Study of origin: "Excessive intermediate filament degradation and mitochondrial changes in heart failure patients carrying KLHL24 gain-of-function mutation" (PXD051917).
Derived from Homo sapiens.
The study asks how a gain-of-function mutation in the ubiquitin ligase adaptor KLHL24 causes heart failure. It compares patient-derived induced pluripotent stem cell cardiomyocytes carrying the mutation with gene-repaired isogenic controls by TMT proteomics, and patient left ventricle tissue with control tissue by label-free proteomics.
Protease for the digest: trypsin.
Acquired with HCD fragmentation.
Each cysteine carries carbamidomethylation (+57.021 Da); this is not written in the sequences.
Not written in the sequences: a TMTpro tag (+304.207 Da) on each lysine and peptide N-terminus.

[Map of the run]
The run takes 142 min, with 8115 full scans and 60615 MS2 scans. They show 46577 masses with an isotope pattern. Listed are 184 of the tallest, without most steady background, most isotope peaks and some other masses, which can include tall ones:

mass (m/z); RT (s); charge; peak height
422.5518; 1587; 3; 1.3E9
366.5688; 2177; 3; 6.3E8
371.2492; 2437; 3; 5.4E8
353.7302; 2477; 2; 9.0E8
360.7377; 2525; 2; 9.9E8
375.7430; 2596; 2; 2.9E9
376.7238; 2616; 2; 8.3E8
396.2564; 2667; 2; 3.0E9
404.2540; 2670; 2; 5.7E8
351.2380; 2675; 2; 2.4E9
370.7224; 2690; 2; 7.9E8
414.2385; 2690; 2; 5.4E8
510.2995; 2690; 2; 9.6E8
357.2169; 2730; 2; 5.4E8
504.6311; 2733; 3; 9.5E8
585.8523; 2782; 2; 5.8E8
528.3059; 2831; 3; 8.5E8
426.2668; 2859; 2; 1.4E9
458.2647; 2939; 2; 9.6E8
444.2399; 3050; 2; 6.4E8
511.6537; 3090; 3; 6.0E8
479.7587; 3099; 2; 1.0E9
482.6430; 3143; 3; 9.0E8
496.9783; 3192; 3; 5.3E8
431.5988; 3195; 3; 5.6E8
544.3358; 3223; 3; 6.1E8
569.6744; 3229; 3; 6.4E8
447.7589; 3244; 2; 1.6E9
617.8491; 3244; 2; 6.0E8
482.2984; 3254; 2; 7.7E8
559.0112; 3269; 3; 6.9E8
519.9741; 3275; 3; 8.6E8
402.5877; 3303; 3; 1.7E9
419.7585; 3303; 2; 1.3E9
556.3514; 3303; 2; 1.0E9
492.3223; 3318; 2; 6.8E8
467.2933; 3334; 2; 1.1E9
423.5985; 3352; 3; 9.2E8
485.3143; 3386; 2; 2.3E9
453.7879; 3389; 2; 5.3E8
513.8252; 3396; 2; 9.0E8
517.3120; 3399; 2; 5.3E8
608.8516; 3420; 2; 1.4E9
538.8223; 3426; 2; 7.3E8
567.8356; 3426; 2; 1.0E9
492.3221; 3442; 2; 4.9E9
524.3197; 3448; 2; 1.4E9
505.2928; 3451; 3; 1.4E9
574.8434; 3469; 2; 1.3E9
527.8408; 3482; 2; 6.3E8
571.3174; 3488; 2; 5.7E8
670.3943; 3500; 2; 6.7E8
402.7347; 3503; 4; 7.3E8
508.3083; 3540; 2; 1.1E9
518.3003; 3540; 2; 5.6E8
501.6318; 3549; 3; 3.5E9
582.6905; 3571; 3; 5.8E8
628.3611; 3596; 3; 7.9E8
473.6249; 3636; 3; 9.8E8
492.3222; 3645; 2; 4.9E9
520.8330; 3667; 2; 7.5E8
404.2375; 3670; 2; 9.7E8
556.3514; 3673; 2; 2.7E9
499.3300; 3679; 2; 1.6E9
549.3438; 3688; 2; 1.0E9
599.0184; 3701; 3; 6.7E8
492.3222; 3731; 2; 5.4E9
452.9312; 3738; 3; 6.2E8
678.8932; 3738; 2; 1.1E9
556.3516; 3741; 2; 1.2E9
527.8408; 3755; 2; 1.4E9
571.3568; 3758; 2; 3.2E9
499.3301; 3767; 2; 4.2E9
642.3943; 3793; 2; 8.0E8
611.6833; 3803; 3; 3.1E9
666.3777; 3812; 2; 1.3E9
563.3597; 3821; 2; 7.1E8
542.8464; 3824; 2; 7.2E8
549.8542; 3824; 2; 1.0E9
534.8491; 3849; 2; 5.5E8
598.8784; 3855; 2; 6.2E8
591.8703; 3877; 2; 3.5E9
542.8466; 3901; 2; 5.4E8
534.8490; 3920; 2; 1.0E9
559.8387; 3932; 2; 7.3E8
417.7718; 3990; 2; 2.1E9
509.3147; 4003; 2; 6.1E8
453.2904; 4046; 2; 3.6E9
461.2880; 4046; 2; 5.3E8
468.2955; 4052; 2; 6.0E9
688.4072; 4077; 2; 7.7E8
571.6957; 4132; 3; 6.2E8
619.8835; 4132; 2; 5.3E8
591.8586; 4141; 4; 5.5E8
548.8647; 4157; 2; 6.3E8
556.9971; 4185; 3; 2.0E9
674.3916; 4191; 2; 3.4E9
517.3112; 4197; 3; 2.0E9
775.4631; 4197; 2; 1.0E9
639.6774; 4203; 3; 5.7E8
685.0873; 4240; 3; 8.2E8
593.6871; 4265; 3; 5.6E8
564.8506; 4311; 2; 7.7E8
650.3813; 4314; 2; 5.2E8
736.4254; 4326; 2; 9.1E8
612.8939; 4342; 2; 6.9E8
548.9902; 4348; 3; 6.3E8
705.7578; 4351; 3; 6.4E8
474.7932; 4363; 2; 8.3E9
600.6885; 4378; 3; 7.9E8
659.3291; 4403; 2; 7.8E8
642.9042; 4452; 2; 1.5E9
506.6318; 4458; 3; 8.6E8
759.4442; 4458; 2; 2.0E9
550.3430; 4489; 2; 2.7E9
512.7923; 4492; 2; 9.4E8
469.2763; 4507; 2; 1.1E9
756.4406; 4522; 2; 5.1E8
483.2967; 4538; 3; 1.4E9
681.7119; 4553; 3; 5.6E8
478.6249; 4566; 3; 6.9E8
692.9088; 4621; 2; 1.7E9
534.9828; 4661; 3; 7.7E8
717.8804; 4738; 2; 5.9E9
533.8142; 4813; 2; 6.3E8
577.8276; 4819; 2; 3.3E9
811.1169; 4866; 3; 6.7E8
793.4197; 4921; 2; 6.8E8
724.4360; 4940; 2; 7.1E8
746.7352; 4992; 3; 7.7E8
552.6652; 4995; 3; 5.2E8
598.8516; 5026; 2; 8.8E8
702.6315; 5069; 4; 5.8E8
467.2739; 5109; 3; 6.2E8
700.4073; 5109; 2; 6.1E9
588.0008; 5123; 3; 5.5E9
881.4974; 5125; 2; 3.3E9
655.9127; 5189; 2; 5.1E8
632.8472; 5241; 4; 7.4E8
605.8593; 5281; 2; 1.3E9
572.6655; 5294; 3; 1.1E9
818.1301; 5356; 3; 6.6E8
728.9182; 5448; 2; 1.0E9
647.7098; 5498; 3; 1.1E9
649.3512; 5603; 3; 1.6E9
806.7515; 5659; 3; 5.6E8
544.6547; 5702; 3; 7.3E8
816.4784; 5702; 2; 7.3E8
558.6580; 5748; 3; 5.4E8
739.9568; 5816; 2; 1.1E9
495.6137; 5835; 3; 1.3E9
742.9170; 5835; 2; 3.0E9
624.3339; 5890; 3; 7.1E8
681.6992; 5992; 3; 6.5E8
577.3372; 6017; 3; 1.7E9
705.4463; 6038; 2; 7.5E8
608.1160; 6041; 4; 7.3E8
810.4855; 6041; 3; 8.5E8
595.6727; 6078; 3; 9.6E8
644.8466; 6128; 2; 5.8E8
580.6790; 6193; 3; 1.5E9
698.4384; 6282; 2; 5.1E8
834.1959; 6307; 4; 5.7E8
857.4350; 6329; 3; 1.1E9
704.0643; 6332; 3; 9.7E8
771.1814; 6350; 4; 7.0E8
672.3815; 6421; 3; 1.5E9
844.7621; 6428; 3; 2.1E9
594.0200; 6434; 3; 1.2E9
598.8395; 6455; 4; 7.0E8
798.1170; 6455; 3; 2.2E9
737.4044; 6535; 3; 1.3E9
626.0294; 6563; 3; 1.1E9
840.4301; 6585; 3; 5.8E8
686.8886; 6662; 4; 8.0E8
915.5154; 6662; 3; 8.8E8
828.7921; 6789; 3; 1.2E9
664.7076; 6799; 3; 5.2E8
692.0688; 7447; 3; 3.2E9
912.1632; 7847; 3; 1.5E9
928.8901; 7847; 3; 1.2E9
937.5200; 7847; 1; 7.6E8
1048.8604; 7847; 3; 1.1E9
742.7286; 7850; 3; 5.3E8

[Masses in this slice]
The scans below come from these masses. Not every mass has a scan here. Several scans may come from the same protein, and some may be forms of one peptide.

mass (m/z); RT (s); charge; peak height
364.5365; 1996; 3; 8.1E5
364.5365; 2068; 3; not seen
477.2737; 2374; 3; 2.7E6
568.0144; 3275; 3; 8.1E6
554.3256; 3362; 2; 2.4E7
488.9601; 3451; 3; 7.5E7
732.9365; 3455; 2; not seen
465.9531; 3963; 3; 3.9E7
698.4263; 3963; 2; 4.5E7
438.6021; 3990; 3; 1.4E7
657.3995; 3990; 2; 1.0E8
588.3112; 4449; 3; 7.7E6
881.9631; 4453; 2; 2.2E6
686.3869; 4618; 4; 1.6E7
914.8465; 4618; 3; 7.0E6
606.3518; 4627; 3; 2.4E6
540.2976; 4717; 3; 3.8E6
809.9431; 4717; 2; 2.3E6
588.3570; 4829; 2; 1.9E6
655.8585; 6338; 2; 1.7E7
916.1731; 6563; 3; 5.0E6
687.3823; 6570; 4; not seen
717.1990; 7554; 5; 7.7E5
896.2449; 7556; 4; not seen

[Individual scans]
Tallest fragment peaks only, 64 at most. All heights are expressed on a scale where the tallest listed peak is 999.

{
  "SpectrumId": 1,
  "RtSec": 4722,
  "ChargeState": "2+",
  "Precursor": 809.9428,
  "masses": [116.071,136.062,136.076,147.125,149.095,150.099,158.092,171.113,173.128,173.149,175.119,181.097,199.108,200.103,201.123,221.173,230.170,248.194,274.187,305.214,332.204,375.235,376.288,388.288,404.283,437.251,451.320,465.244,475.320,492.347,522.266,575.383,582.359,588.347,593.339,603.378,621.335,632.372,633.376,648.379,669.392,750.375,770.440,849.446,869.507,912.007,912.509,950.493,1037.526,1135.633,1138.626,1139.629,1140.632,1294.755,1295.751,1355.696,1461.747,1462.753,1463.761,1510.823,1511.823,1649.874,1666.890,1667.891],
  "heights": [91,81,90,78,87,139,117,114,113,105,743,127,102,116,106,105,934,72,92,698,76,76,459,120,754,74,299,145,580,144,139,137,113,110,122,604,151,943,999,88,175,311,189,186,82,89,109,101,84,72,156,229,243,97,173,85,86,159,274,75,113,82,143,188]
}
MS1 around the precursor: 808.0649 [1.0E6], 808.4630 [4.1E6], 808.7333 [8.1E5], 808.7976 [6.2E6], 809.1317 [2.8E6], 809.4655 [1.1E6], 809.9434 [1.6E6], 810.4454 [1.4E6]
What each peak is: tag ion (305.214) | b4 (750.375) | y1 (451.320) | y4 (770.440) | b5 (849.446) | y3 (669.392) | b3 (621.335) | b1 (465.244) | b2 (522.266) | a3 (593.339) | y2 (582.359) | b6 (950.493) | b7 (1037.526) | y5 (869.507) | a1 (437.251)
Plausible peptides: {"CGVEVTSMK": 0.99}
From: Long-chain-fatty-acid--CoA ligase 1 (ACSL1, P33121)

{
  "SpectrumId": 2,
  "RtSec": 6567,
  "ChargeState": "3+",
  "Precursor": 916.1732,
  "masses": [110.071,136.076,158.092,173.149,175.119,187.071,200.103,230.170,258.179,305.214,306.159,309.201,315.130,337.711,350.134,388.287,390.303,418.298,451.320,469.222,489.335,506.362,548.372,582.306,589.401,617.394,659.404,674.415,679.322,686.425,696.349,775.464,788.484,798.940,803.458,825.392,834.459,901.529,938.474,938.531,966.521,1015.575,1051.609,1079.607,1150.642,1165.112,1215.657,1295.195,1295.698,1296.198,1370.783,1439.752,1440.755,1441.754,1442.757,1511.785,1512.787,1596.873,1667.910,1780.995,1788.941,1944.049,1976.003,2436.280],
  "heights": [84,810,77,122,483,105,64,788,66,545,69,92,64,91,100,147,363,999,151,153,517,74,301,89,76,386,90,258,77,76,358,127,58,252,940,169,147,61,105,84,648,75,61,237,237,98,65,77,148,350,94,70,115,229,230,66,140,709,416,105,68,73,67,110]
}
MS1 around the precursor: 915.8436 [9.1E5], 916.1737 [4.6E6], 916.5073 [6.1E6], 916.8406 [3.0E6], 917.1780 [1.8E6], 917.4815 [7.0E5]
What each peak is: b1 (418.298) | b5 (803.458) | immonium Y (136.076) | y10 (1596.873) | b6 (966.521) | tag ion (305.214) | b2 (489.335) | y1 (175.119) | y11 (1667.910) | b3 (617.394) | a1 (390.303) | y5 (696.349) | b4 (674.415) | y10^2+ (798.940) | b8 (1150.642) | b7 (1079.607) | y6 (825.392) | y3 (469.222) | y11^2+ (834.459) | a5 (775.464) | int(GE) (187.071) | y12 (1780.995) | y7 (938.474) | int(GEY) (350.134) | y17^2+ (1165.112) | y8 (1370.783) | int(PEK) (659.404) | y4 (582.306) | a6 (938.531) | y5-NH3 (679.322) | y1-NH3 (158.092) | a3 (589.401) | int(PEKIEN) (1015.575) | y13 (1944.049) | y2 (306.159) | int(QGE) (315.130) | int(AQ) (200.103) | int(PEKIE) (901.529) | a7 (1051.609)
Plausible peptides: {"LAQGEYIAPEKIENIYMR": 0.99}
From: Long-chain-fatty-acid--CoA ligase 1 (ACSL1, P33121)

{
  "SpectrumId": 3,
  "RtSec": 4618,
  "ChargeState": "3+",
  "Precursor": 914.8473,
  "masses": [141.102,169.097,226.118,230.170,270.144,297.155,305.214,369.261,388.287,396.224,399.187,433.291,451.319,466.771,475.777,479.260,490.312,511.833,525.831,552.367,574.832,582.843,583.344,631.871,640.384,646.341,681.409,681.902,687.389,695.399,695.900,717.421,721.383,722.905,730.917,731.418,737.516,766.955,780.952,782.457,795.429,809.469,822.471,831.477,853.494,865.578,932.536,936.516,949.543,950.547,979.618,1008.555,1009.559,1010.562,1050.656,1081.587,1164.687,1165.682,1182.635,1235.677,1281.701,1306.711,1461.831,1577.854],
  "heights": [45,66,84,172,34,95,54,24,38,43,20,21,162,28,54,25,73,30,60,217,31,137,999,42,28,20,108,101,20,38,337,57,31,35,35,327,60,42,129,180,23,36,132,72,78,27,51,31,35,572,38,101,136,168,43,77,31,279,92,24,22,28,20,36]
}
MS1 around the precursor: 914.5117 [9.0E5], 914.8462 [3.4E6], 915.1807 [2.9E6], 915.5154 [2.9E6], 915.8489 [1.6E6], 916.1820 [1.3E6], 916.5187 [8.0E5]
What each peak is: b5^2+ (583.344) | y6 (950.547) | b7^2+ (695.900) | b8^2+ (731.418) | b5 (1165.682) | y2 (552.367) | y4 (782.457) | y1 (451.319) | b10-H2O^2+ (822.471) | b9^2+ (780.952) | y3 (681.409) | int(PQA) (297.155) | y8 (1182.635) | int(PQ) (226.118) | y5 (853.494) | y7 (1081.587) | b3^2+ (490.312) | b10^2+ (831.477) | int(PA) (169.097) | b1 (737.516) | b4^2+ (525.831) | tag ion (305.214) | y6^2+ (475.777) | y6-H2O (932.536) | int(PA-CO) (141.102) | int(PQAV) (396.224) | b4 (1050.656) | b6^2+ (631.871) | b3 (979.618) | y12 (1577.854) | b8-NH3^2+ (722.905) | int(PAT) (270.144) | b12-H2O^2+ (936.516) | b5-NH3^2+ (574.832) | y6-H2O^2+ (466.771) | b2 (865.578) | b1^2+ (369.261) | y9 (1281.701) | b2^2+ (433.291) | b8 (1461.831) | b7-NH3^2+ (687.389) | int(PATE) (399.187)
Plausible peptides: {"KQNADPQAVTMPATETK": 0.99}
From: Melanoma-associated antigen D2 (MAGED2, Q9UNF1)

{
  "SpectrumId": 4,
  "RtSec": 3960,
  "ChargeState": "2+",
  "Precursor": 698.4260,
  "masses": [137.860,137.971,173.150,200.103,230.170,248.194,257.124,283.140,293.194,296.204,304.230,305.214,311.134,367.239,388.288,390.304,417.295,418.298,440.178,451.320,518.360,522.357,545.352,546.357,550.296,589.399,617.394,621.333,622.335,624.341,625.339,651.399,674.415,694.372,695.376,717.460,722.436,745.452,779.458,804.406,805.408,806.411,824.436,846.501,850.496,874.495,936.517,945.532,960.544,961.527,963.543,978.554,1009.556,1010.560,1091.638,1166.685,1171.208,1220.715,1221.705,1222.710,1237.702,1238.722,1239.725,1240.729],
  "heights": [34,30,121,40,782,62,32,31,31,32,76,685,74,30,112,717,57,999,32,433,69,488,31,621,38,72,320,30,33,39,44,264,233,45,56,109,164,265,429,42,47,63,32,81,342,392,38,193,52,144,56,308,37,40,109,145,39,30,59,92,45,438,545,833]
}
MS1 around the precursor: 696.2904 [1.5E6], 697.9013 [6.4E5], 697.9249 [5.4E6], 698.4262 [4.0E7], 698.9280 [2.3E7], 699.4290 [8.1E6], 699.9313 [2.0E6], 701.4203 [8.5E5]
What each peak is: b1 (418.298) | a1 (390.304) | tag ion (305.214) | b2 (546.357) | y2 (522.357) | y1 (451.320) | y5 (779.458) | b6 (874.495) | y6 (850.496) | b3 (617.394) | y7 (978.554) | b5 (745.452) | y3 (651.399) | b4 (674.415) | b7 (945.532) | y4 (722.436) | y7-NH3 (961.527) | a5 (717.460) | a6 (846.501) | a3 (589.399) | a2 (518.360) | y7-H2O (960.544) | int(QA) (200.103) | int(QAG) (257.124)
Plausible peptides: {"IQAGAEAK": 0.99}
From: Melanoma-associated antigen D2 (MAGED2, Q9UNF1)

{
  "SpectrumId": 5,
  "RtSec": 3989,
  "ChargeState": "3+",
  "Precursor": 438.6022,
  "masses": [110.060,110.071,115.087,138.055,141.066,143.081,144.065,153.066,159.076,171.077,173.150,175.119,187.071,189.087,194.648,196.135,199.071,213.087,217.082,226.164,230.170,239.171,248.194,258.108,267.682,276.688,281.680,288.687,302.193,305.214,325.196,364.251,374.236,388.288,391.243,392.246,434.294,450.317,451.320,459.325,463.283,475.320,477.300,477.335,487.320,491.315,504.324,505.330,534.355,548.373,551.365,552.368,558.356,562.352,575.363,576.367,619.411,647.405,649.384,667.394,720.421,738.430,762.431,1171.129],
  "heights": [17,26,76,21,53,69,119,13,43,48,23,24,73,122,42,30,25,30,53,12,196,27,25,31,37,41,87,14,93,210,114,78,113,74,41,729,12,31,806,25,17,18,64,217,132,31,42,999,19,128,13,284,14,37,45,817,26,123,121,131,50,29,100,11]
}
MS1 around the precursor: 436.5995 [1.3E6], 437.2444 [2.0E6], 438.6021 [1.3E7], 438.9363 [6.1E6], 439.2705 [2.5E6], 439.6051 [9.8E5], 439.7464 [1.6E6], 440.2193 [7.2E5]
What each peak is: b2 (505.330) | b3 (576.367) | y1 (451.320) | b1 (392.246) | y2 (552.368) | a2 (477.335) | tag ion (305.214) | b2-H2O (487.320) | y3 (667.394) | a3 (548.373) | b4 (647.405) | int(DT-CO) (189.087) | y3-H2O (649.384) | y3-H2O^2+ (325.196) | b5 (762.431) | a1 (364.251) | int(AA-CO) (115.087) | int(AD) (187.071) | int(AA) (143.081) | int(DT) (217.082) | y4-H2O (720.421) | int(AD-CO) (159.076) | y2^2+ (276.688) | y2-H2O^2+ (267.682) | int(AAD) (258.108) | y4 (738.430) | a4 (619.411) | int(DT-H2O) (199.071) | y2-H2O (534.355) | b3-H2O (558.356) | y1^2+ (226.164) | y1-NH3 (434.294)
Plausible peptides: {"SLAADTK": 0.99}
From: Melanoma-associated antigen D2 (MAGED2, Q9UNF1)

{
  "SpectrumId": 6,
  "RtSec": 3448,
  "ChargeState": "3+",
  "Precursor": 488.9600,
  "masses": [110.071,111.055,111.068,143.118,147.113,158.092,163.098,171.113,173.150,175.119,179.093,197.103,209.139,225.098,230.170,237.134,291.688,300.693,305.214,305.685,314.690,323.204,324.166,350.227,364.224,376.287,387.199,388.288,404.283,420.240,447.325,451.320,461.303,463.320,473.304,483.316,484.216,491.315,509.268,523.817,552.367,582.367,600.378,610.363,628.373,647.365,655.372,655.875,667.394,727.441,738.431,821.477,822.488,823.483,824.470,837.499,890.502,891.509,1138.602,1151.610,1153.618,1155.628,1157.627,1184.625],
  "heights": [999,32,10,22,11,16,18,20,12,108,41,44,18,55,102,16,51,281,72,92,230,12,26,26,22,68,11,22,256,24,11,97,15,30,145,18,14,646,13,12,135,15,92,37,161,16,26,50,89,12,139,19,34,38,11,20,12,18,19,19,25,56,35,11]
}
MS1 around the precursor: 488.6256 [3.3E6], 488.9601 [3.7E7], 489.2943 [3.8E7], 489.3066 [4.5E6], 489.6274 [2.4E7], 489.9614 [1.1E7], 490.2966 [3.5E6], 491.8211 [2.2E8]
What each peak is: immonium H (110.071) | b2 (491.315) | b1 (404.283) | b3^2+ (314.690) | b3 (628.373) | b2-H2O (473.304) | y4 (738.431) | y2 (552.367) | y1 (451.320) | a3 (600.378) | b3-H2O^2+ (305.685) | y3 (667.394) | tag ion (305.214) | a1 (376.287) | int(SH) (225.098) | int(SH-CO) (197.103) | b3-H2O (610.363) | a2 (463.320) | int(SHV) (324.166) | int(VA-CO) (143.118) | b4^2+ (364.224) | int(VA) (171.113) | y5 (837.499) | int(HV-CO) (209.139) | int(HV) (237.134) | b4 (727.441)
Plausible peptides: {"VSHVADTK": 0.99}
From: Melanoma-associated antigen D2 (MAGED2, Q9UNF1)

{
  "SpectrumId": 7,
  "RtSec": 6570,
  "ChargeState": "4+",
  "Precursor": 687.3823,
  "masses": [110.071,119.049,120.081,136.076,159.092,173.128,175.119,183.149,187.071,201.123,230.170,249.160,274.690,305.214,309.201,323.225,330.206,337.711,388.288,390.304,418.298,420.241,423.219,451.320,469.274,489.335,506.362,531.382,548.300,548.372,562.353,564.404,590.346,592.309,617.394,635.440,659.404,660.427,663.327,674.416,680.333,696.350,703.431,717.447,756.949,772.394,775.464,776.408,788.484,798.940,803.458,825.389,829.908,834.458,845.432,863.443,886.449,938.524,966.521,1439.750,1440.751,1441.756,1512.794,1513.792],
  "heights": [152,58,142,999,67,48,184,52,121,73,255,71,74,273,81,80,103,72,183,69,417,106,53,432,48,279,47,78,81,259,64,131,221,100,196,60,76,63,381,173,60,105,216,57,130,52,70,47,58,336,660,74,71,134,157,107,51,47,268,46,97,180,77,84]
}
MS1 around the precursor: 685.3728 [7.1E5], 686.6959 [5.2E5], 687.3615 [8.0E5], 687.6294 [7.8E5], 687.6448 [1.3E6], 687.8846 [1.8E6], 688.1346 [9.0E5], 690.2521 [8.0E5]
The same neutral mass as scan 2, at another charge and at about the same time. Shared peaks include scan 2's b4, b5, b6, y1, y5, y6, y10^2+ and y11^2+.
What each peak is: immonium Y (136.076) | b5 (803.458) | b1 (418.298) | y10^2+ (798.940) | b2 (489.335) | tag ion (305.214) | b6 (966.521) | b3 (617.394) | y1 (175.119) | b4 (674.416) | y11^2+ (834.458) | int(GE) (187.071) | y5 (696.350) | int(PEK) (659.404) | y6 (825.389) | a5 (775.464) | a1 (390.304) | int(EK) (562.353) | a6 (938.524)
Plausible peptides: {"LAQGEYIAPEKIENIYMR": 0.99}
From: Long-chain-fatty-acid--CoA ligase 1 (ACSL1, P33121)

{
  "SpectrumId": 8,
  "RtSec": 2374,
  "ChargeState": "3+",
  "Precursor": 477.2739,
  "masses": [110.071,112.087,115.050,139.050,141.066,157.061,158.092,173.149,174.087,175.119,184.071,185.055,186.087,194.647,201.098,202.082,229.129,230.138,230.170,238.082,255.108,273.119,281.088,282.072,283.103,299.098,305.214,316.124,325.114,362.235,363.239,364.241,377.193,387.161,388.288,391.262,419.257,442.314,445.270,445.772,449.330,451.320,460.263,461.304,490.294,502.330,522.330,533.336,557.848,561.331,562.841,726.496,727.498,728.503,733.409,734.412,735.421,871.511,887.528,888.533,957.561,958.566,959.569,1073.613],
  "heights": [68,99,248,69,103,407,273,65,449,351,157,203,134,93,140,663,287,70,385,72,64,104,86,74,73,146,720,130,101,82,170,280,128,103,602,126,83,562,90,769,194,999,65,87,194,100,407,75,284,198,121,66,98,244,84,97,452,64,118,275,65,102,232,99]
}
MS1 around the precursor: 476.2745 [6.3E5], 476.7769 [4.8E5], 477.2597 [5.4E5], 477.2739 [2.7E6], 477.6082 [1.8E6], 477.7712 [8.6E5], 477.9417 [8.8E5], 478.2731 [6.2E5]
What each peak is: no ion series assigned
Plausible peptides: no reliable match

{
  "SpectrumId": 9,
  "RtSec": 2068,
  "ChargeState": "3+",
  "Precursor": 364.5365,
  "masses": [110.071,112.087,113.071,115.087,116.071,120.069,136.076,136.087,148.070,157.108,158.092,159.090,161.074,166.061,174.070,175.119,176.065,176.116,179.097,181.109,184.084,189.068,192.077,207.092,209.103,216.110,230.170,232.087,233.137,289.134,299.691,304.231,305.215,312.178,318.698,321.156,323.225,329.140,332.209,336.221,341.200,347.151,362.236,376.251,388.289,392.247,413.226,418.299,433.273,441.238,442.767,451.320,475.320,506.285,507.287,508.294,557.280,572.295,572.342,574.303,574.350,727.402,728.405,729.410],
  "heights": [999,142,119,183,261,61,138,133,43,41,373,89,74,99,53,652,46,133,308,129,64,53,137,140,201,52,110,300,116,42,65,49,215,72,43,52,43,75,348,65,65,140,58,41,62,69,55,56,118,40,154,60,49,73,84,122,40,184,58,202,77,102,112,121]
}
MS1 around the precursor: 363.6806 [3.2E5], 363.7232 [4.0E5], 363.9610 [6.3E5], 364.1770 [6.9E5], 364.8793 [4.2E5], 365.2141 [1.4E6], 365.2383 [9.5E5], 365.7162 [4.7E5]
What each peak is: immonium H (110.071) | y1 (175.119) | y1-NH3 (158.092) | tag ion (305.215) | immonium R-NH3 (112.087) | b2 (433.273) | y2 (312.178) | b1 (362.236) | y3 (413.226) | y1-H2O (157.108)
Plausible peptides: {"GAM(+15.99)VTHR": 0.95}
From: Long-chain-fatty-acid--CoA ligase 1 (ACSL1, P33121)

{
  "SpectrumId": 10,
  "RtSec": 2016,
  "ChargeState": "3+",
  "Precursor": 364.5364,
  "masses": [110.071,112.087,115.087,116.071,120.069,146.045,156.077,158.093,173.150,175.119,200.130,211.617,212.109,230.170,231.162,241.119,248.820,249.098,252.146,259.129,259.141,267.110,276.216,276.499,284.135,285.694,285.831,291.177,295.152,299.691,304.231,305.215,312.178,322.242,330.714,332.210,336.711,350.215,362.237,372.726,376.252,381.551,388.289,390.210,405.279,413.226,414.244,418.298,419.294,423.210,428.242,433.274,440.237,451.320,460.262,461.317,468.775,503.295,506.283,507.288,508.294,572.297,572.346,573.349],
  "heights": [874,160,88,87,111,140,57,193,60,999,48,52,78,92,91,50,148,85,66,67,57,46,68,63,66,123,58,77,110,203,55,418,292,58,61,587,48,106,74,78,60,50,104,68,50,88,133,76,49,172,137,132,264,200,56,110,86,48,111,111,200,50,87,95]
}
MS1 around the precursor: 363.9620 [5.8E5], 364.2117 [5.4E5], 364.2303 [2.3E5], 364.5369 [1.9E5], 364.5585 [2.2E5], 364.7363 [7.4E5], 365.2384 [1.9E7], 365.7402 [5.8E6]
Same precursor as scan 9. Shared peaks include that scan's b1, b2, y1, y2 and y3.
What each peak is: y1 (175.119) | immonium H (110.071) | tag ion (305.215) | y2 (312.178) | y1-NH3 (158.093) | immonium R-NH3 (112.087) | b2 (433.274) | y2-NH3 (295.152) | y3 (413.226) | b1 (362.237) | a2 (405.279)
Plausible peptides: {"GAM(+15.99)VTHR": 0.98}
From: Long-chain-fatty-acid--CoA ligase 1 (ACSL1, P33121)

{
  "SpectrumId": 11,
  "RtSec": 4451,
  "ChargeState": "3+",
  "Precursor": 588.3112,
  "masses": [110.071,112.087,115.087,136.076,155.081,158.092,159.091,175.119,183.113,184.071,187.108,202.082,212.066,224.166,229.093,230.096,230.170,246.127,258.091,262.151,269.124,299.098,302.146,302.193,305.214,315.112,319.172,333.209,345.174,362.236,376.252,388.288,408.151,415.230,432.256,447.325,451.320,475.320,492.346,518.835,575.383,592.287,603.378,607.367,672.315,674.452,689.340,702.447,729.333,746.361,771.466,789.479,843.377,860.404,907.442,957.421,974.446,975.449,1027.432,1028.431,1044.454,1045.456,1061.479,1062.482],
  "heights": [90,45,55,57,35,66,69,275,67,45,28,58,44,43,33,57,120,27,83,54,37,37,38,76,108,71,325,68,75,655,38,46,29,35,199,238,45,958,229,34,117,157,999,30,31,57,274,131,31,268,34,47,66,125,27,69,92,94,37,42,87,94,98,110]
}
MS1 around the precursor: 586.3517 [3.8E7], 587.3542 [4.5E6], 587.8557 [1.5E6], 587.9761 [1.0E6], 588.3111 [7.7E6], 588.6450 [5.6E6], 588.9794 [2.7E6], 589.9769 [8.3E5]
What each peak is: b3 (603.378) | b2 (475.320) | b1 (362.236) | y3 (319.172) | y1 (175.119) | y6 (689.340) | y7 (746.361) | a2 (447.325) | y4 (432.256) | y5 (592.287) | b4 (702.447) | y8 (860.404) | a3 (575.383) | y10 M+1 (1062.482) | tag ion (305.214) | y10 (1061.479) | y10-NH3 M+1 (1045.456) | y9 M+1 (975.449) | y9 (974.446) | y10-NH3 (1044.454) | int(PC) (258.091) | y6^2+ (345.174) | int(GPC) (315.112) | y9-NH3 (957.421) | y8-NH3 (843.377) | y1-NH3 (158.092) | int(SN) (202.082) | int(PC-CO) (230.096) | a4 (674.452) | y2 (262.151) | b5 (789.479) | immonium R-NH3 (112.087) | int(SN-H2O) (184.071) | y3-NH3 (302.146) | int(NGP) (269.124) | int(GP) (155.081) | y4-NH3 (415.230) | b5-H2O (771.466) | int(NN) (229.093) | y7-NH3 (729.333) | y6-NH3 (672.315) | int(VS) (187.108)
Plausible peptides: {"GIQVSNNGPCLGSR": 0.99}
From: Long-chain-fatty-acid--CoA ligase 1 (ACSL1, P33121)

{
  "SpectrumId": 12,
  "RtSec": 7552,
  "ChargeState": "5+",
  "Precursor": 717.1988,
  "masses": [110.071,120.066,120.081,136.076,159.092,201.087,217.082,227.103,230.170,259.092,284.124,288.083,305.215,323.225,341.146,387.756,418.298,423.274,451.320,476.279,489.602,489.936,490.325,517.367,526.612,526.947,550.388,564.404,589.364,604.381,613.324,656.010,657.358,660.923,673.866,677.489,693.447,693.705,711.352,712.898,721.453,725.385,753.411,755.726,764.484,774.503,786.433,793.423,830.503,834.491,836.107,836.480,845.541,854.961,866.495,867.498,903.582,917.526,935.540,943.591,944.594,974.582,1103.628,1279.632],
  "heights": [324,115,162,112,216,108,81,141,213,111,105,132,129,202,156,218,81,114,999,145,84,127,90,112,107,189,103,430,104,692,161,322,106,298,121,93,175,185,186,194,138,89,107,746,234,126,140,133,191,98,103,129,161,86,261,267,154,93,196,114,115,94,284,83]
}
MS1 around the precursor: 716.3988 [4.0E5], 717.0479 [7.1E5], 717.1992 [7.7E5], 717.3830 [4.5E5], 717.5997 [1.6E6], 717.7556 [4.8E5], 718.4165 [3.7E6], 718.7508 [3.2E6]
What each peak is: y1 (451.320) | b15^3+ (755.726) | y2 (564.404) | immonium H (110.071) | b12^3+ (656.010) | y4 (764.484) | b8^2+ (712.898) | b13^3+ (693.705) | y3 (693.447) | immonium F (120.081) | b11^3+ (613.324) | b9^2+ (786.433) | b16^3+ (793.423) | tag ion (305.215) | b17^3+ (836.107) | b3^2+ (490.325) | b10^2+ (854.961)
Plausible peptides: {"KLEGDASDFHEQIADLQAQIAELK": 0.98}
From: Myosin-11 (MYH11, P35749)

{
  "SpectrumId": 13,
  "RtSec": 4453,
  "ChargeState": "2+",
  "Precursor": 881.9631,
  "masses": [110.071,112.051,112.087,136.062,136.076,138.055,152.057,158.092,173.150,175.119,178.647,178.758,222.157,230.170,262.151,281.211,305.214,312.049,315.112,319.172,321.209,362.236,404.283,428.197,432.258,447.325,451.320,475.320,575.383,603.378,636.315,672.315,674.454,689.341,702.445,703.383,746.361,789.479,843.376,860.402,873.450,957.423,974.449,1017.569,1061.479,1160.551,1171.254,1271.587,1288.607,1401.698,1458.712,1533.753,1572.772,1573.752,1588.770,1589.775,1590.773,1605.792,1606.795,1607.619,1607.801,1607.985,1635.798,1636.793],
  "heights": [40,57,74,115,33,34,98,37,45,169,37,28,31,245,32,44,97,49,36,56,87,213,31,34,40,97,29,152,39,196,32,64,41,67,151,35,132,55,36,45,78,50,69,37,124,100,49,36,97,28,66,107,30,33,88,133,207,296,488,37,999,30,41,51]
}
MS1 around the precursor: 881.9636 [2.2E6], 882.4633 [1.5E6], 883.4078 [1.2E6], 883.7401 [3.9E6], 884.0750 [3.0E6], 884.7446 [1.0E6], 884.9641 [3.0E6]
The same neutral mass as scan 11, in a different charge state and at about the same time. The peaks in common include scan 11's y2, y3, y4, y6, y7, y8, y9 and y10.
What each peak is: b1 (362.236) | b3 (603.378) | y1 (175.119) | b2 (475.320) | b4 (702.445) | y7 (746.361) | y10 (1061.479) | y11 (1160.551) | y12 (1288.607) | tag ion (305.214) | a2 (447.325) | p-NH3^2+ (873.450) | immonium R-NH3 (112.087) | y9 (974.449) | y6 (689.341) | y6-NH3 (672.315) | y3 (319.172) | b5 (789.479) | y9-NH3 (957.423) | y8 (860.402) | a4 (674.454) | y4 (432.258) | a3 (575.383) | y1-NH3 (158.092) | b7 (1017.569) | int(GPC) (315.112) | y12-NH3 (1271.587) | y8-NH3 (843.376) | int(GPCL) (428.197) | y2 (262.151) | y13 (1401.698)
Plausible peptides: {"GIQVSNNGPCLGSR": 0.99}
From: Long-chain-fatty-acid--CoA ligase 1 (ACSL1, P33121)

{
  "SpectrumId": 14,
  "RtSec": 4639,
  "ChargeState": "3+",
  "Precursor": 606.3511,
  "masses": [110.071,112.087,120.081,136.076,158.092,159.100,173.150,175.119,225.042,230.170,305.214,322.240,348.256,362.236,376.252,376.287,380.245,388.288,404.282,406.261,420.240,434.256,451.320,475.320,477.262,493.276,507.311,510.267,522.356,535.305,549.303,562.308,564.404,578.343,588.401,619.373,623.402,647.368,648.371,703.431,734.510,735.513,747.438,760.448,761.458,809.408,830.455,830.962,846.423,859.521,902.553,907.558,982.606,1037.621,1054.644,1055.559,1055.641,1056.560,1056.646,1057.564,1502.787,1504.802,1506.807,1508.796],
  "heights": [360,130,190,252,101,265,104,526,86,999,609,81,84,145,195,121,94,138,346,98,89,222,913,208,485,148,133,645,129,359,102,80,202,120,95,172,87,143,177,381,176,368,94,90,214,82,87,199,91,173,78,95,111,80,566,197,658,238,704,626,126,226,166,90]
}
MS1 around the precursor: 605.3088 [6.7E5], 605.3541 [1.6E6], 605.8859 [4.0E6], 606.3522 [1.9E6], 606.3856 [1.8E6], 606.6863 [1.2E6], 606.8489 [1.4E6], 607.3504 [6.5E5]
What each peak is: y1 (451.320) | tag ion (305.214) | b1 (376.252) | immonium F (120.081) | immonium R-NH3 (112.087) | y2 (522.356) | b5-NH3 (846.423) | y3 (623.402) | a1 (348.256) | b7^2+ (562.308)
Plausible peptides: {"ASRDEIFATAK": 0.90}
From: Myosin-11 (MYH11, P35749)

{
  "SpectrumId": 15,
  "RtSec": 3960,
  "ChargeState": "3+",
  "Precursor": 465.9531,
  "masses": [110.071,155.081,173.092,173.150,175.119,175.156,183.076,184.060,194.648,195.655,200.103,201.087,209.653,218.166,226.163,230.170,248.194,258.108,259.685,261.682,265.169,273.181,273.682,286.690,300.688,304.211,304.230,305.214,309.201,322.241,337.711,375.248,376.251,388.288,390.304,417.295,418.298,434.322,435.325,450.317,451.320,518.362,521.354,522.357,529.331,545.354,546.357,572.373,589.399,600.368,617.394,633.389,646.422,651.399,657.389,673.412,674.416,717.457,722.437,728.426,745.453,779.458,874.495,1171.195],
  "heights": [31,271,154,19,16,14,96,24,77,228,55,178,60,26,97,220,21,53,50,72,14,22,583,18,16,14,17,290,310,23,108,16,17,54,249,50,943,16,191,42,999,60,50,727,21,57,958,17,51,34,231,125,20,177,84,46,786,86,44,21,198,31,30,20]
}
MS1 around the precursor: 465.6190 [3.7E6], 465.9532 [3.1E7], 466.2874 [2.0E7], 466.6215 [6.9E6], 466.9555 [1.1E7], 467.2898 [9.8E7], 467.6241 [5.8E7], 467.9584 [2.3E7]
The same neutral mass as scan 4, at another charge and at about the same time. Recurring here: that scan's b4, b5, b6, y1, y2, y3, y4 and y5.
What each peak is: y1 (451.320) | b2 (546.357) | b1 (418.298) | b4 (674.416) | y2 (522.357) | tag ion (305.214) | a1 (390.304) | b3 (617.394) | b5 (745.453) | int(AE) (201.087) | y3 (651.399) | int(AE-CO) (173.092) | y3-H2O (633.389) | y1^2+ (226.163) | int(AE-H2O) (183.076) | a5 (717.457) | b4-NH3 (657.389) | y2^2+ (261.682) | a2 (518.362) | int(QA) (200.103) | int(GAE) (258.108) | a3 (589.399) | y4 (722.437) | b3-NH3 (600.368) | y5 (779.458) | b6 (874.495) | b2-NH3 (529.331) | b5-NH3 (728.426) | a4 (646.422)
Plausible peptides: {"IQAGAEAK": 0.99}
From: Melanoma-associated antigen D2 (MAGED2, Q9UNF1)

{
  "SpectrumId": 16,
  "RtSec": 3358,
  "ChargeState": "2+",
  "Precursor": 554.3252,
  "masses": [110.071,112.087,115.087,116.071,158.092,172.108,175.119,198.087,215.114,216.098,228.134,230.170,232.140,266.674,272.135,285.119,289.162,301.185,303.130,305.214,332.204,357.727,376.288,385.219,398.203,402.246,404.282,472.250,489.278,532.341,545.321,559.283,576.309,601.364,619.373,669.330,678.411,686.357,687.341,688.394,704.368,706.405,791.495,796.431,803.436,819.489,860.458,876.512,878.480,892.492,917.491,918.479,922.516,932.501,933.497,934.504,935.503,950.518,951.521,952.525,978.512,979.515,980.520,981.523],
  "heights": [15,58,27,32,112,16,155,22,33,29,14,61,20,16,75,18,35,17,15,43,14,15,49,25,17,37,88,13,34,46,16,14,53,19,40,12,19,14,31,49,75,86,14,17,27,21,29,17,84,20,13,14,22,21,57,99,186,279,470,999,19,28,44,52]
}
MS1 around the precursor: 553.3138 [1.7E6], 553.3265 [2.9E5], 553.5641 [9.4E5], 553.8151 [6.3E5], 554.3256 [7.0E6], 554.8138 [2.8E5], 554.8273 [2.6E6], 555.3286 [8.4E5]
What each peak is: y1 (175.119) | y1-NH3 (158.092) | b1 (404.282) | b4 (706.405) | y3-NH3 (272.135) | y7 (704.368) | immonium R-NH3 (112.087) | y6 (576.309) | b4-H2O (688.394) | a1 (376.288) | b2 (532.341) | tag ion (305.214) | b3 (619.373) | y4 (402.246) | y3 (289.162) | y5 (489.278) | y2-NH3 (215.114) | y7-NH3 (687.341) | y4-NH3 (385.219) | b5 (819.489) | y2 (232.140) | a4 (678.411) | b3-H2O (601.364) | int(QSS-H2O) (285.119) | b6 (876.512) | p-H2O^2+ (545.321) | int(QSS) (303.130) | int(LGG) (228.134) | a5 (791.495) | y6-NH3 (559.283) | y7-H2O (686.357) | y5-NH3 (472.250)
Plausible peptides: {"VQSSLGGR": 0.99}
From: Long-chain-fatty-acid--CoA ligase 1 (ACSL1, P33121)

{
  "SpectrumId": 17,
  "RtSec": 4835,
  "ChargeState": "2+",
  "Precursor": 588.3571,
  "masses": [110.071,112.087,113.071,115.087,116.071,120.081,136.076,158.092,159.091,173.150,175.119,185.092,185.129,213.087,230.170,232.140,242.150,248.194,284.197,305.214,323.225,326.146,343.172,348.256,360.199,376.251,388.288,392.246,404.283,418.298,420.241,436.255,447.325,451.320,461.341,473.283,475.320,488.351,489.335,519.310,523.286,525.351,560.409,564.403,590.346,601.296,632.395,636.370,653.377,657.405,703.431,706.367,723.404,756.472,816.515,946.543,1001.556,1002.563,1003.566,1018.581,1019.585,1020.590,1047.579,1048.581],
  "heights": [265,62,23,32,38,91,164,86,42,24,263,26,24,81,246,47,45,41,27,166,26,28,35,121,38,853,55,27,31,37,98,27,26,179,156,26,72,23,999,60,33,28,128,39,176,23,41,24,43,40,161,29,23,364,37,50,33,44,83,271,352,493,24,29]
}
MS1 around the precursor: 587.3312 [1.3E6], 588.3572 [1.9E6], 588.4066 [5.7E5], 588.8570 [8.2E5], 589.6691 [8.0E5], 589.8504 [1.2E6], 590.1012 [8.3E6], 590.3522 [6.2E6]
What each peak is: y7 (756.472) | y1 (175.119) | b3 (590.346) | tag ion (305.214) | b4 (703.431) | b1 (420.241) | y1-NH3 (158.092) | immonium R-NH3 (112.087) | b2 (519.310) | y2 (232.140) | y6 (657.405) | y3 (360.199) | b5 (816.515) | y3-NH3 (343.172) | a1 (392.246) | int(VAL) (284.197) | y4 (473.283)
Plausible peptides: {"DVALLQGR": 0.99}
From: Melanoma-associated antigen D2 (MAGED2, Q9UNF1)

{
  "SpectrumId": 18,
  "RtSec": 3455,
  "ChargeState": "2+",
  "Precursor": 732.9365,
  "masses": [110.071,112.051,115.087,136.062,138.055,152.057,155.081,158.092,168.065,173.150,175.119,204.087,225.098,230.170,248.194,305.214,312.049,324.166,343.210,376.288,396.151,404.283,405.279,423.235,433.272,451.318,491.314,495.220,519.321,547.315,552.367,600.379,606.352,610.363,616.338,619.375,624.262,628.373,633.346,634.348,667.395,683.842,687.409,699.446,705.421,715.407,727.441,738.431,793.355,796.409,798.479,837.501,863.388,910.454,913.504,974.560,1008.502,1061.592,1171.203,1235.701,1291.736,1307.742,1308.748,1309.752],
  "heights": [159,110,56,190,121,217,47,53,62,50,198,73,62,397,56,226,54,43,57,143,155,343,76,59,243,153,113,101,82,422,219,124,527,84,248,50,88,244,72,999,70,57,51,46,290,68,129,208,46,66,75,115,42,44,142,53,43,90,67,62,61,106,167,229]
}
Same neutral mass as scan 6, at another charge and at about the same time. The peaks in common include scan 6's b2, b3, b4, y1, y2, y3, y4 and y5.
What each peak is: b1 (404.283) | b3 (628.373) | tag ion (305.214) | y2 (552.367) | y4 (738.431) | immonium H (110.071) | y1 (451.318) | a1 (376.288) | b6 (913.504) | b4 (727.441) | a3 (600.379) | y5 (837.501) | b2 (491.314) | y7 (1061.592) | b3-H2O (610.363) | b5 (798.479) | y3 (667.395) | y6 (974.560) | a4 (699.446) | int(SHV) (324.166)
Plausible peptides: {"VSHVADTK": 0.99}
From: Melanoma-associated antigen D2 (MAGED2, Q9UNF1)

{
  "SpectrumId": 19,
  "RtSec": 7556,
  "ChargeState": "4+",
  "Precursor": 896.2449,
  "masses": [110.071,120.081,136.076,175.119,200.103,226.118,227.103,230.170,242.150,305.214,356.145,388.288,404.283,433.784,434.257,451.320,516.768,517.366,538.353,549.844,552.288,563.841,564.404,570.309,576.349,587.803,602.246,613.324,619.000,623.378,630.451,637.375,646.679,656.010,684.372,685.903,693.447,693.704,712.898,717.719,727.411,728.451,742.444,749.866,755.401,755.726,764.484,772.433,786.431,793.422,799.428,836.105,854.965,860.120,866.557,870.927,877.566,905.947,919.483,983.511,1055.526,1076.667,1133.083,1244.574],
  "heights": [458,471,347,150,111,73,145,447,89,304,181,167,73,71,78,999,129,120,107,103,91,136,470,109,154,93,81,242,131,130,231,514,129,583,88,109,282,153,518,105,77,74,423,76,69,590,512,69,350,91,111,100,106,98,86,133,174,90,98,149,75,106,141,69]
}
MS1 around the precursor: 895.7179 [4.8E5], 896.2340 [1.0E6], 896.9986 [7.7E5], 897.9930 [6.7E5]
The same neutral mass as scan 12, in a different charge state and at about the same time. Shared peaks include that scan's b13^3+, b15^3+, b16^3+, b17^3+, y1, y2, y3 and y4.
What each peak is: y1 (451.320) | b15^3+ (755.726) | b12^3+ (656.010) | b8^2+ (712.898) | y4 (764.484) | immonium F (120.081) | y2 (564.404) | immonium H (110.071) | b9^2+ (786.431) | tag ion (305.214) | y3 (693.447) | b11^3+ (613.324) | y5 (877.566) | b5^2+ (576.349) | b13^3+ (693.704) | b12^2+ (983.511) | b15^2+ (1133.083) | int(QA) (200.103) | b10^3+ (570.309) | y7 (1076.667) | b10^2+ (854.965) | b17^3+ (836.105) | b11^2+ (919.483) | b16^3+ (793.422) | int(QI) (242.150)
Plausible peptides: {"KLEGDASDFHEQIADLQAQIAELK": 0.98}
From: Myosin-11 (MYH11, P35749)

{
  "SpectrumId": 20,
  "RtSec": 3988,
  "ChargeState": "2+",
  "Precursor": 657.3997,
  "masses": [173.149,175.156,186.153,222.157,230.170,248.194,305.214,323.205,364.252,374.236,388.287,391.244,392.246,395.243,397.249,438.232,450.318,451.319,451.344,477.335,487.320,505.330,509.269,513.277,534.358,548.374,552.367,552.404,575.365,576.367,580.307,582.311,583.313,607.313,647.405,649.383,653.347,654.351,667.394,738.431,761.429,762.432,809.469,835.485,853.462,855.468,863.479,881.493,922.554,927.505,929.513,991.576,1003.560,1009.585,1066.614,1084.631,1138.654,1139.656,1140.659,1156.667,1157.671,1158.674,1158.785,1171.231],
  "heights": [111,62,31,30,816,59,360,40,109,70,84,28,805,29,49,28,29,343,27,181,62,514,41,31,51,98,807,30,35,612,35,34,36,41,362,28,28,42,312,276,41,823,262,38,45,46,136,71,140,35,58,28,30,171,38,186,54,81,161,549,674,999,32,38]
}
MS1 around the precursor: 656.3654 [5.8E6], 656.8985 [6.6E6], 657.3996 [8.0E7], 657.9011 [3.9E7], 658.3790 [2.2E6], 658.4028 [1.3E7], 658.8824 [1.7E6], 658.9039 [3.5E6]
Same neutral mass as scan 5, in a different charge state and at about the same time. The peaks in common include that scan's b2, b3, b4, b5, y1, y2, y3 and y4.
What each peak is: b5 (762.432) | y2 (552.367) | b1 (392.246) | b3 (576.367) | b2 (505.330) | b4 (647.405) | tag ion (305.214) | y1 (451.319) | y3 (667.394) | y4 (738.431) | y5 (809.469) | a2 (477.335) | y6 (922.554) | b6 (863.479) | a1 (364.252) | a3 (548.374) | b2-H2O (487.320) | y2-H2O (534.358) | a6 (835.485) | y3-H2O (649.383)
Plausible peptides: {"SLAADTK": 0.99}
From: Melanoma-associated antigen D2 (MAGED2, Q9UNF1)

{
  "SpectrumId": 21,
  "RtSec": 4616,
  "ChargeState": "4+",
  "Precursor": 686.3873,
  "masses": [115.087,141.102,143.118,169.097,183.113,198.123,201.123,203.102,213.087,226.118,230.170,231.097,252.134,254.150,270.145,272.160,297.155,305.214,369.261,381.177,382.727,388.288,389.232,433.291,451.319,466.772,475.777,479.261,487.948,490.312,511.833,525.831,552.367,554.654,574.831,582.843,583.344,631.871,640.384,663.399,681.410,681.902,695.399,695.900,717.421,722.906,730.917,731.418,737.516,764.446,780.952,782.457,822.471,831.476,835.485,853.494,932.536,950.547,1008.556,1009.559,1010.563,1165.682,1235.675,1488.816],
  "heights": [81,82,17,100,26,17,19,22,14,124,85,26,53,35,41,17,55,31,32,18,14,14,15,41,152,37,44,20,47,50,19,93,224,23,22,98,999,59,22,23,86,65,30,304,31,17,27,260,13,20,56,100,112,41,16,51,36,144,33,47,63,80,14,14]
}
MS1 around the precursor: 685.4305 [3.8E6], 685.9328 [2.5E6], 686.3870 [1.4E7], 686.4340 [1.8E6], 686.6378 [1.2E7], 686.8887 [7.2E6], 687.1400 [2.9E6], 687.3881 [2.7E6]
The same neutral mass as scan 3, at another charge and at about the same time. The peaks in common include that scan's b10^2+, y1, y2, y3, y4, y5, y6 and y6^2+.
What each peak is: b5^2+ (583.344) | b7^2+ (695.900) | b8^2+ (731.418) | y2 (552.367) | y1 (451.319) | y6 (950.547) | int(PQ) (226.118) | b10-H2O^2+ (822.471) | y4 (782.457) | int(PA) (169.097) | b4^2+ (525.831) | y3 (681.410) | int(PA-CO) (141.102) | b5 (1165.682) | b6^2+ (631.871) | b9^2+ (780.952) | int(PQA) (297.155) | int(PAT-H2O) (252.134) | y5 (853.494) | b3^2+ (490.312) | y6^2+ (475.777) | int(PAT) (270.145) | b10^2+ (831.476) | b2^2+ (433.291) | y6-H2O^2+ (466.772) | y6-H2O (932.536) | int(AVT-H2O) (254.150) | b1^2+ (369.261) | tag ion (305.214) | int(VT-H2O) (183.113) | int(TE) (231.097) | y3-H2O (663.399) | int(TE-CO) (203.102) | b5-NH3^2+ (574.831) | y4-H2O (764.446) | int(VT) (201.123) | int(PQ-CO) (198.123) | b8-NH3^2+ (722.906) | int(AVT) (272.160) | y5-H2O (835.485) | y4-H2O^2+ (382.727) | int(DP) (213.087) | b1 (737.516)
Plausible peptides: {"KQNADPQAVTMPATETK": 0.99}
From: Melanoma-associated antigen D2 (MAGED2, Q9UNF1)

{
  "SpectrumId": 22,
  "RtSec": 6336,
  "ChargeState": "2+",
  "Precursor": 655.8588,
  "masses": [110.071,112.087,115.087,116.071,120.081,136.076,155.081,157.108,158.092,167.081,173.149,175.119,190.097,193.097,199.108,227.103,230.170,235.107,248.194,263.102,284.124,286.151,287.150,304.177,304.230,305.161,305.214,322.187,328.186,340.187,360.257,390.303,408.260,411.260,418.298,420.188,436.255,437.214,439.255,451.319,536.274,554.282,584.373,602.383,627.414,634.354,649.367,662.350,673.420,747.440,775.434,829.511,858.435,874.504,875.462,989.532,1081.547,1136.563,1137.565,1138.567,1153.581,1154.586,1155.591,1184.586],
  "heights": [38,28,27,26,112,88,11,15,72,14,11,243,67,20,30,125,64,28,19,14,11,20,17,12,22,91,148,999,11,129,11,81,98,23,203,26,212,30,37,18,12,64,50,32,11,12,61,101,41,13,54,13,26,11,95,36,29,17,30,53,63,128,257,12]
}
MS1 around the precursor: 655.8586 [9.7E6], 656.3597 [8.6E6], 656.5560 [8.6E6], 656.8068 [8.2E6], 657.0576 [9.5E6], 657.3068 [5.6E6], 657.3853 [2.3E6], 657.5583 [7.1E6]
What each peak is: y2 (322.187) | y1 (175.119) | b1 (436.255) | tag ion (305.214) | int(PEL) (340.187) | int(PE) (227.103) | immonium F (120.081) | b3 (662.350) | a1 (408.260) | y7 (875.462) | y2-NH3 (305.161) | y1-NH3 (158.092) | int(PELVD) (554.282) | y5 (649.367) | b4 (775.434) | int(PELV) (439.255) | b6 (989.532) | int(PE-CO) (199.108) | y3 (437.214) | immonium R-NH3 (112.087) | int(DF-CO) (235.107) | y3-NH3 (420.188) | y7-NH3 (858.435) | y1-H2O (157.108) | int(DF) (263.102) | a4 (747.440) | a3 (634.354) | y2-H2O (304.177) | b5 (874.504) | int(LVD) (328.186)
Plausible peptides: {"MPELVDFR": 0.99}
From: Long-chain-fatty-acid--CoA ligase 1 (ACSL1, P33121)

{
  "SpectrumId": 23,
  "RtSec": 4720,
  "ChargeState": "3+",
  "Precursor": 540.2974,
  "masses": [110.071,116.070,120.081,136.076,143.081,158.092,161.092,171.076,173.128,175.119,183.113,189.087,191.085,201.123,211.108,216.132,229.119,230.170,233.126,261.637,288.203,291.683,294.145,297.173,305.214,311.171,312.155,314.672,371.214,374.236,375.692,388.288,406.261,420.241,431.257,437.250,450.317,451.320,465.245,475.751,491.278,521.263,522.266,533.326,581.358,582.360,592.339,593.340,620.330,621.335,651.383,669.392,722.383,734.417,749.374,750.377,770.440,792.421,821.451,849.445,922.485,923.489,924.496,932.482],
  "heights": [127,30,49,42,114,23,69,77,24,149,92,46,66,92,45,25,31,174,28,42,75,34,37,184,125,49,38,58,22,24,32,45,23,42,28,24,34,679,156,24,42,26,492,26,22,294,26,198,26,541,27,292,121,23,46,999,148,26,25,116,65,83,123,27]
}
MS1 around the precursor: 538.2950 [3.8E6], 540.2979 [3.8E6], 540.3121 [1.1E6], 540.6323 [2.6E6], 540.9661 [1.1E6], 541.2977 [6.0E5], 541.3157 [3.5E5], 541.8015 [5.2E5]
Same neutral mass as scan 1, in a different charge state and at about the same time. The peaks in common include that scan's b2, b3, b4, b5, y1, y2, y3 and y4.
What each peak is: b4 (750.377) | y1 (451.320) | b3 (621.335) | b2 (522.266) | y2 (582.360) | y3 (669.392) | a3 (593.340) | b1 (465.245) | y4 (770.440) | tag ion (305.214) | a4 (722.383) | b5 (849.445) | int(VT) (201.123) | int(VT-H2O) (183.113) | int(TS-H2O) (171.076) | int(TS-CO) (161.092) | int(TS) (189.087) | int(VE-H2O) (211.108) | y2^2+ (291.683) | int(VE) (229.119) | b6-H2O (932.482) | y3-H2O (651.383) | a5 (821.451) | int(VT-CO) (173.128) | a1 (437.250)
Plausible peptides: {"CGVEVTSMK": 0.99}
From: Long-chain-fatty-acid--CoA ligase 1 (ACSL1, P33121)

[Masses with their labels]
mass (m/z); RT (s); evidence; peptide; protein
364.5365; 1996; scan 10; GAM(+15.99)VTHR; ACSL1
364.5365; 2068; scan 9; GAM(+15.99)VTHR; ACSL1
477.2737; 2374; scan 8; no label; -
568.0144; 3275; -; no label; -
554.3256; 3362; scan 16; VQSSLGGR; ACSL1
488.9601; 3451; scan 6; VSHVADTK; MAGED2
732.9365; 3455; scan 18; VSHVADTK; MAGED2
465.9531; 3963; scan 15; IQAGAEAK; MAGED2
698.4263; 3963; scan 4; IQAGAEAK; MAGED2
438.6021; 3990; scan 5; SLAADTK; MAGED2
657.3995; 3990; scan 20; SLAADTK; MAGED2
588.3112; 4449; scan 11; GIQVSNNGPCLGSR; ACSL1
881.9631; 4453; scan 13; GIQVSNNGPCLGSR; ACSL1
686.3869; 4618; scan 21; KQNADPQAVTMPATETK; MAGED2
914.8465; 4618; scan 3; KQNADPQAVTMPATETK; MAGED2
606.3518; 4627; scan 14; ASRDEIFATAK; MYH11
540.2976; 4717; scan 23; CGVEVTSMK; ACSL1
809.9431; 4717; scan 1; CGVEVTSMK; ACSL1
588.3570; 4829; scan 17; DVALLQGR; MAGED2
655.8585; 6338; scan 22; MPELVDFR; ACSL1
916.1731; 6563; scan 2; LAQGEYIAPEKIENIYMR; ACSL1
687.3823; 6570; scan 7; LAQGEYIAPEKIENIYMR; ACSL1
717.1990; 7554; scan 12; KLEGDASDFHEQIADLQAQIAELK; MYH11
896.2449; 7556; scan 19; KLEGDASDFHEQIADLQAQIAELK; MYH11

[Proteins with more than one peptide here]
- Scans 1, 2, 7, 9, 10, 11, 13, 16, 22 and 23: 6 peptides of Long-chain-fatty-acid--CoA ligase 1 (ACSL1, P33121). These scans cover residues 12-19, 99-112, 241-249, 285-291, 420-427 and 562-579 of its 698 residues.
- Scans 3, 4, 5, 6, 15, 17, 18, 20 and 21: 5 peptides of Melanoma-associated antigen D2 (MAGED2, Q9UNF1). These scans cover residues 101-124, 126-133, 275-282 and 531-538 of its 606 residues.
- Scans 12, 14 and 19: 2 peptides of Myosin-11 (MYH11, P35749). These scans cover residues 1059-1082 and 1666-1676 of its 1972 residues.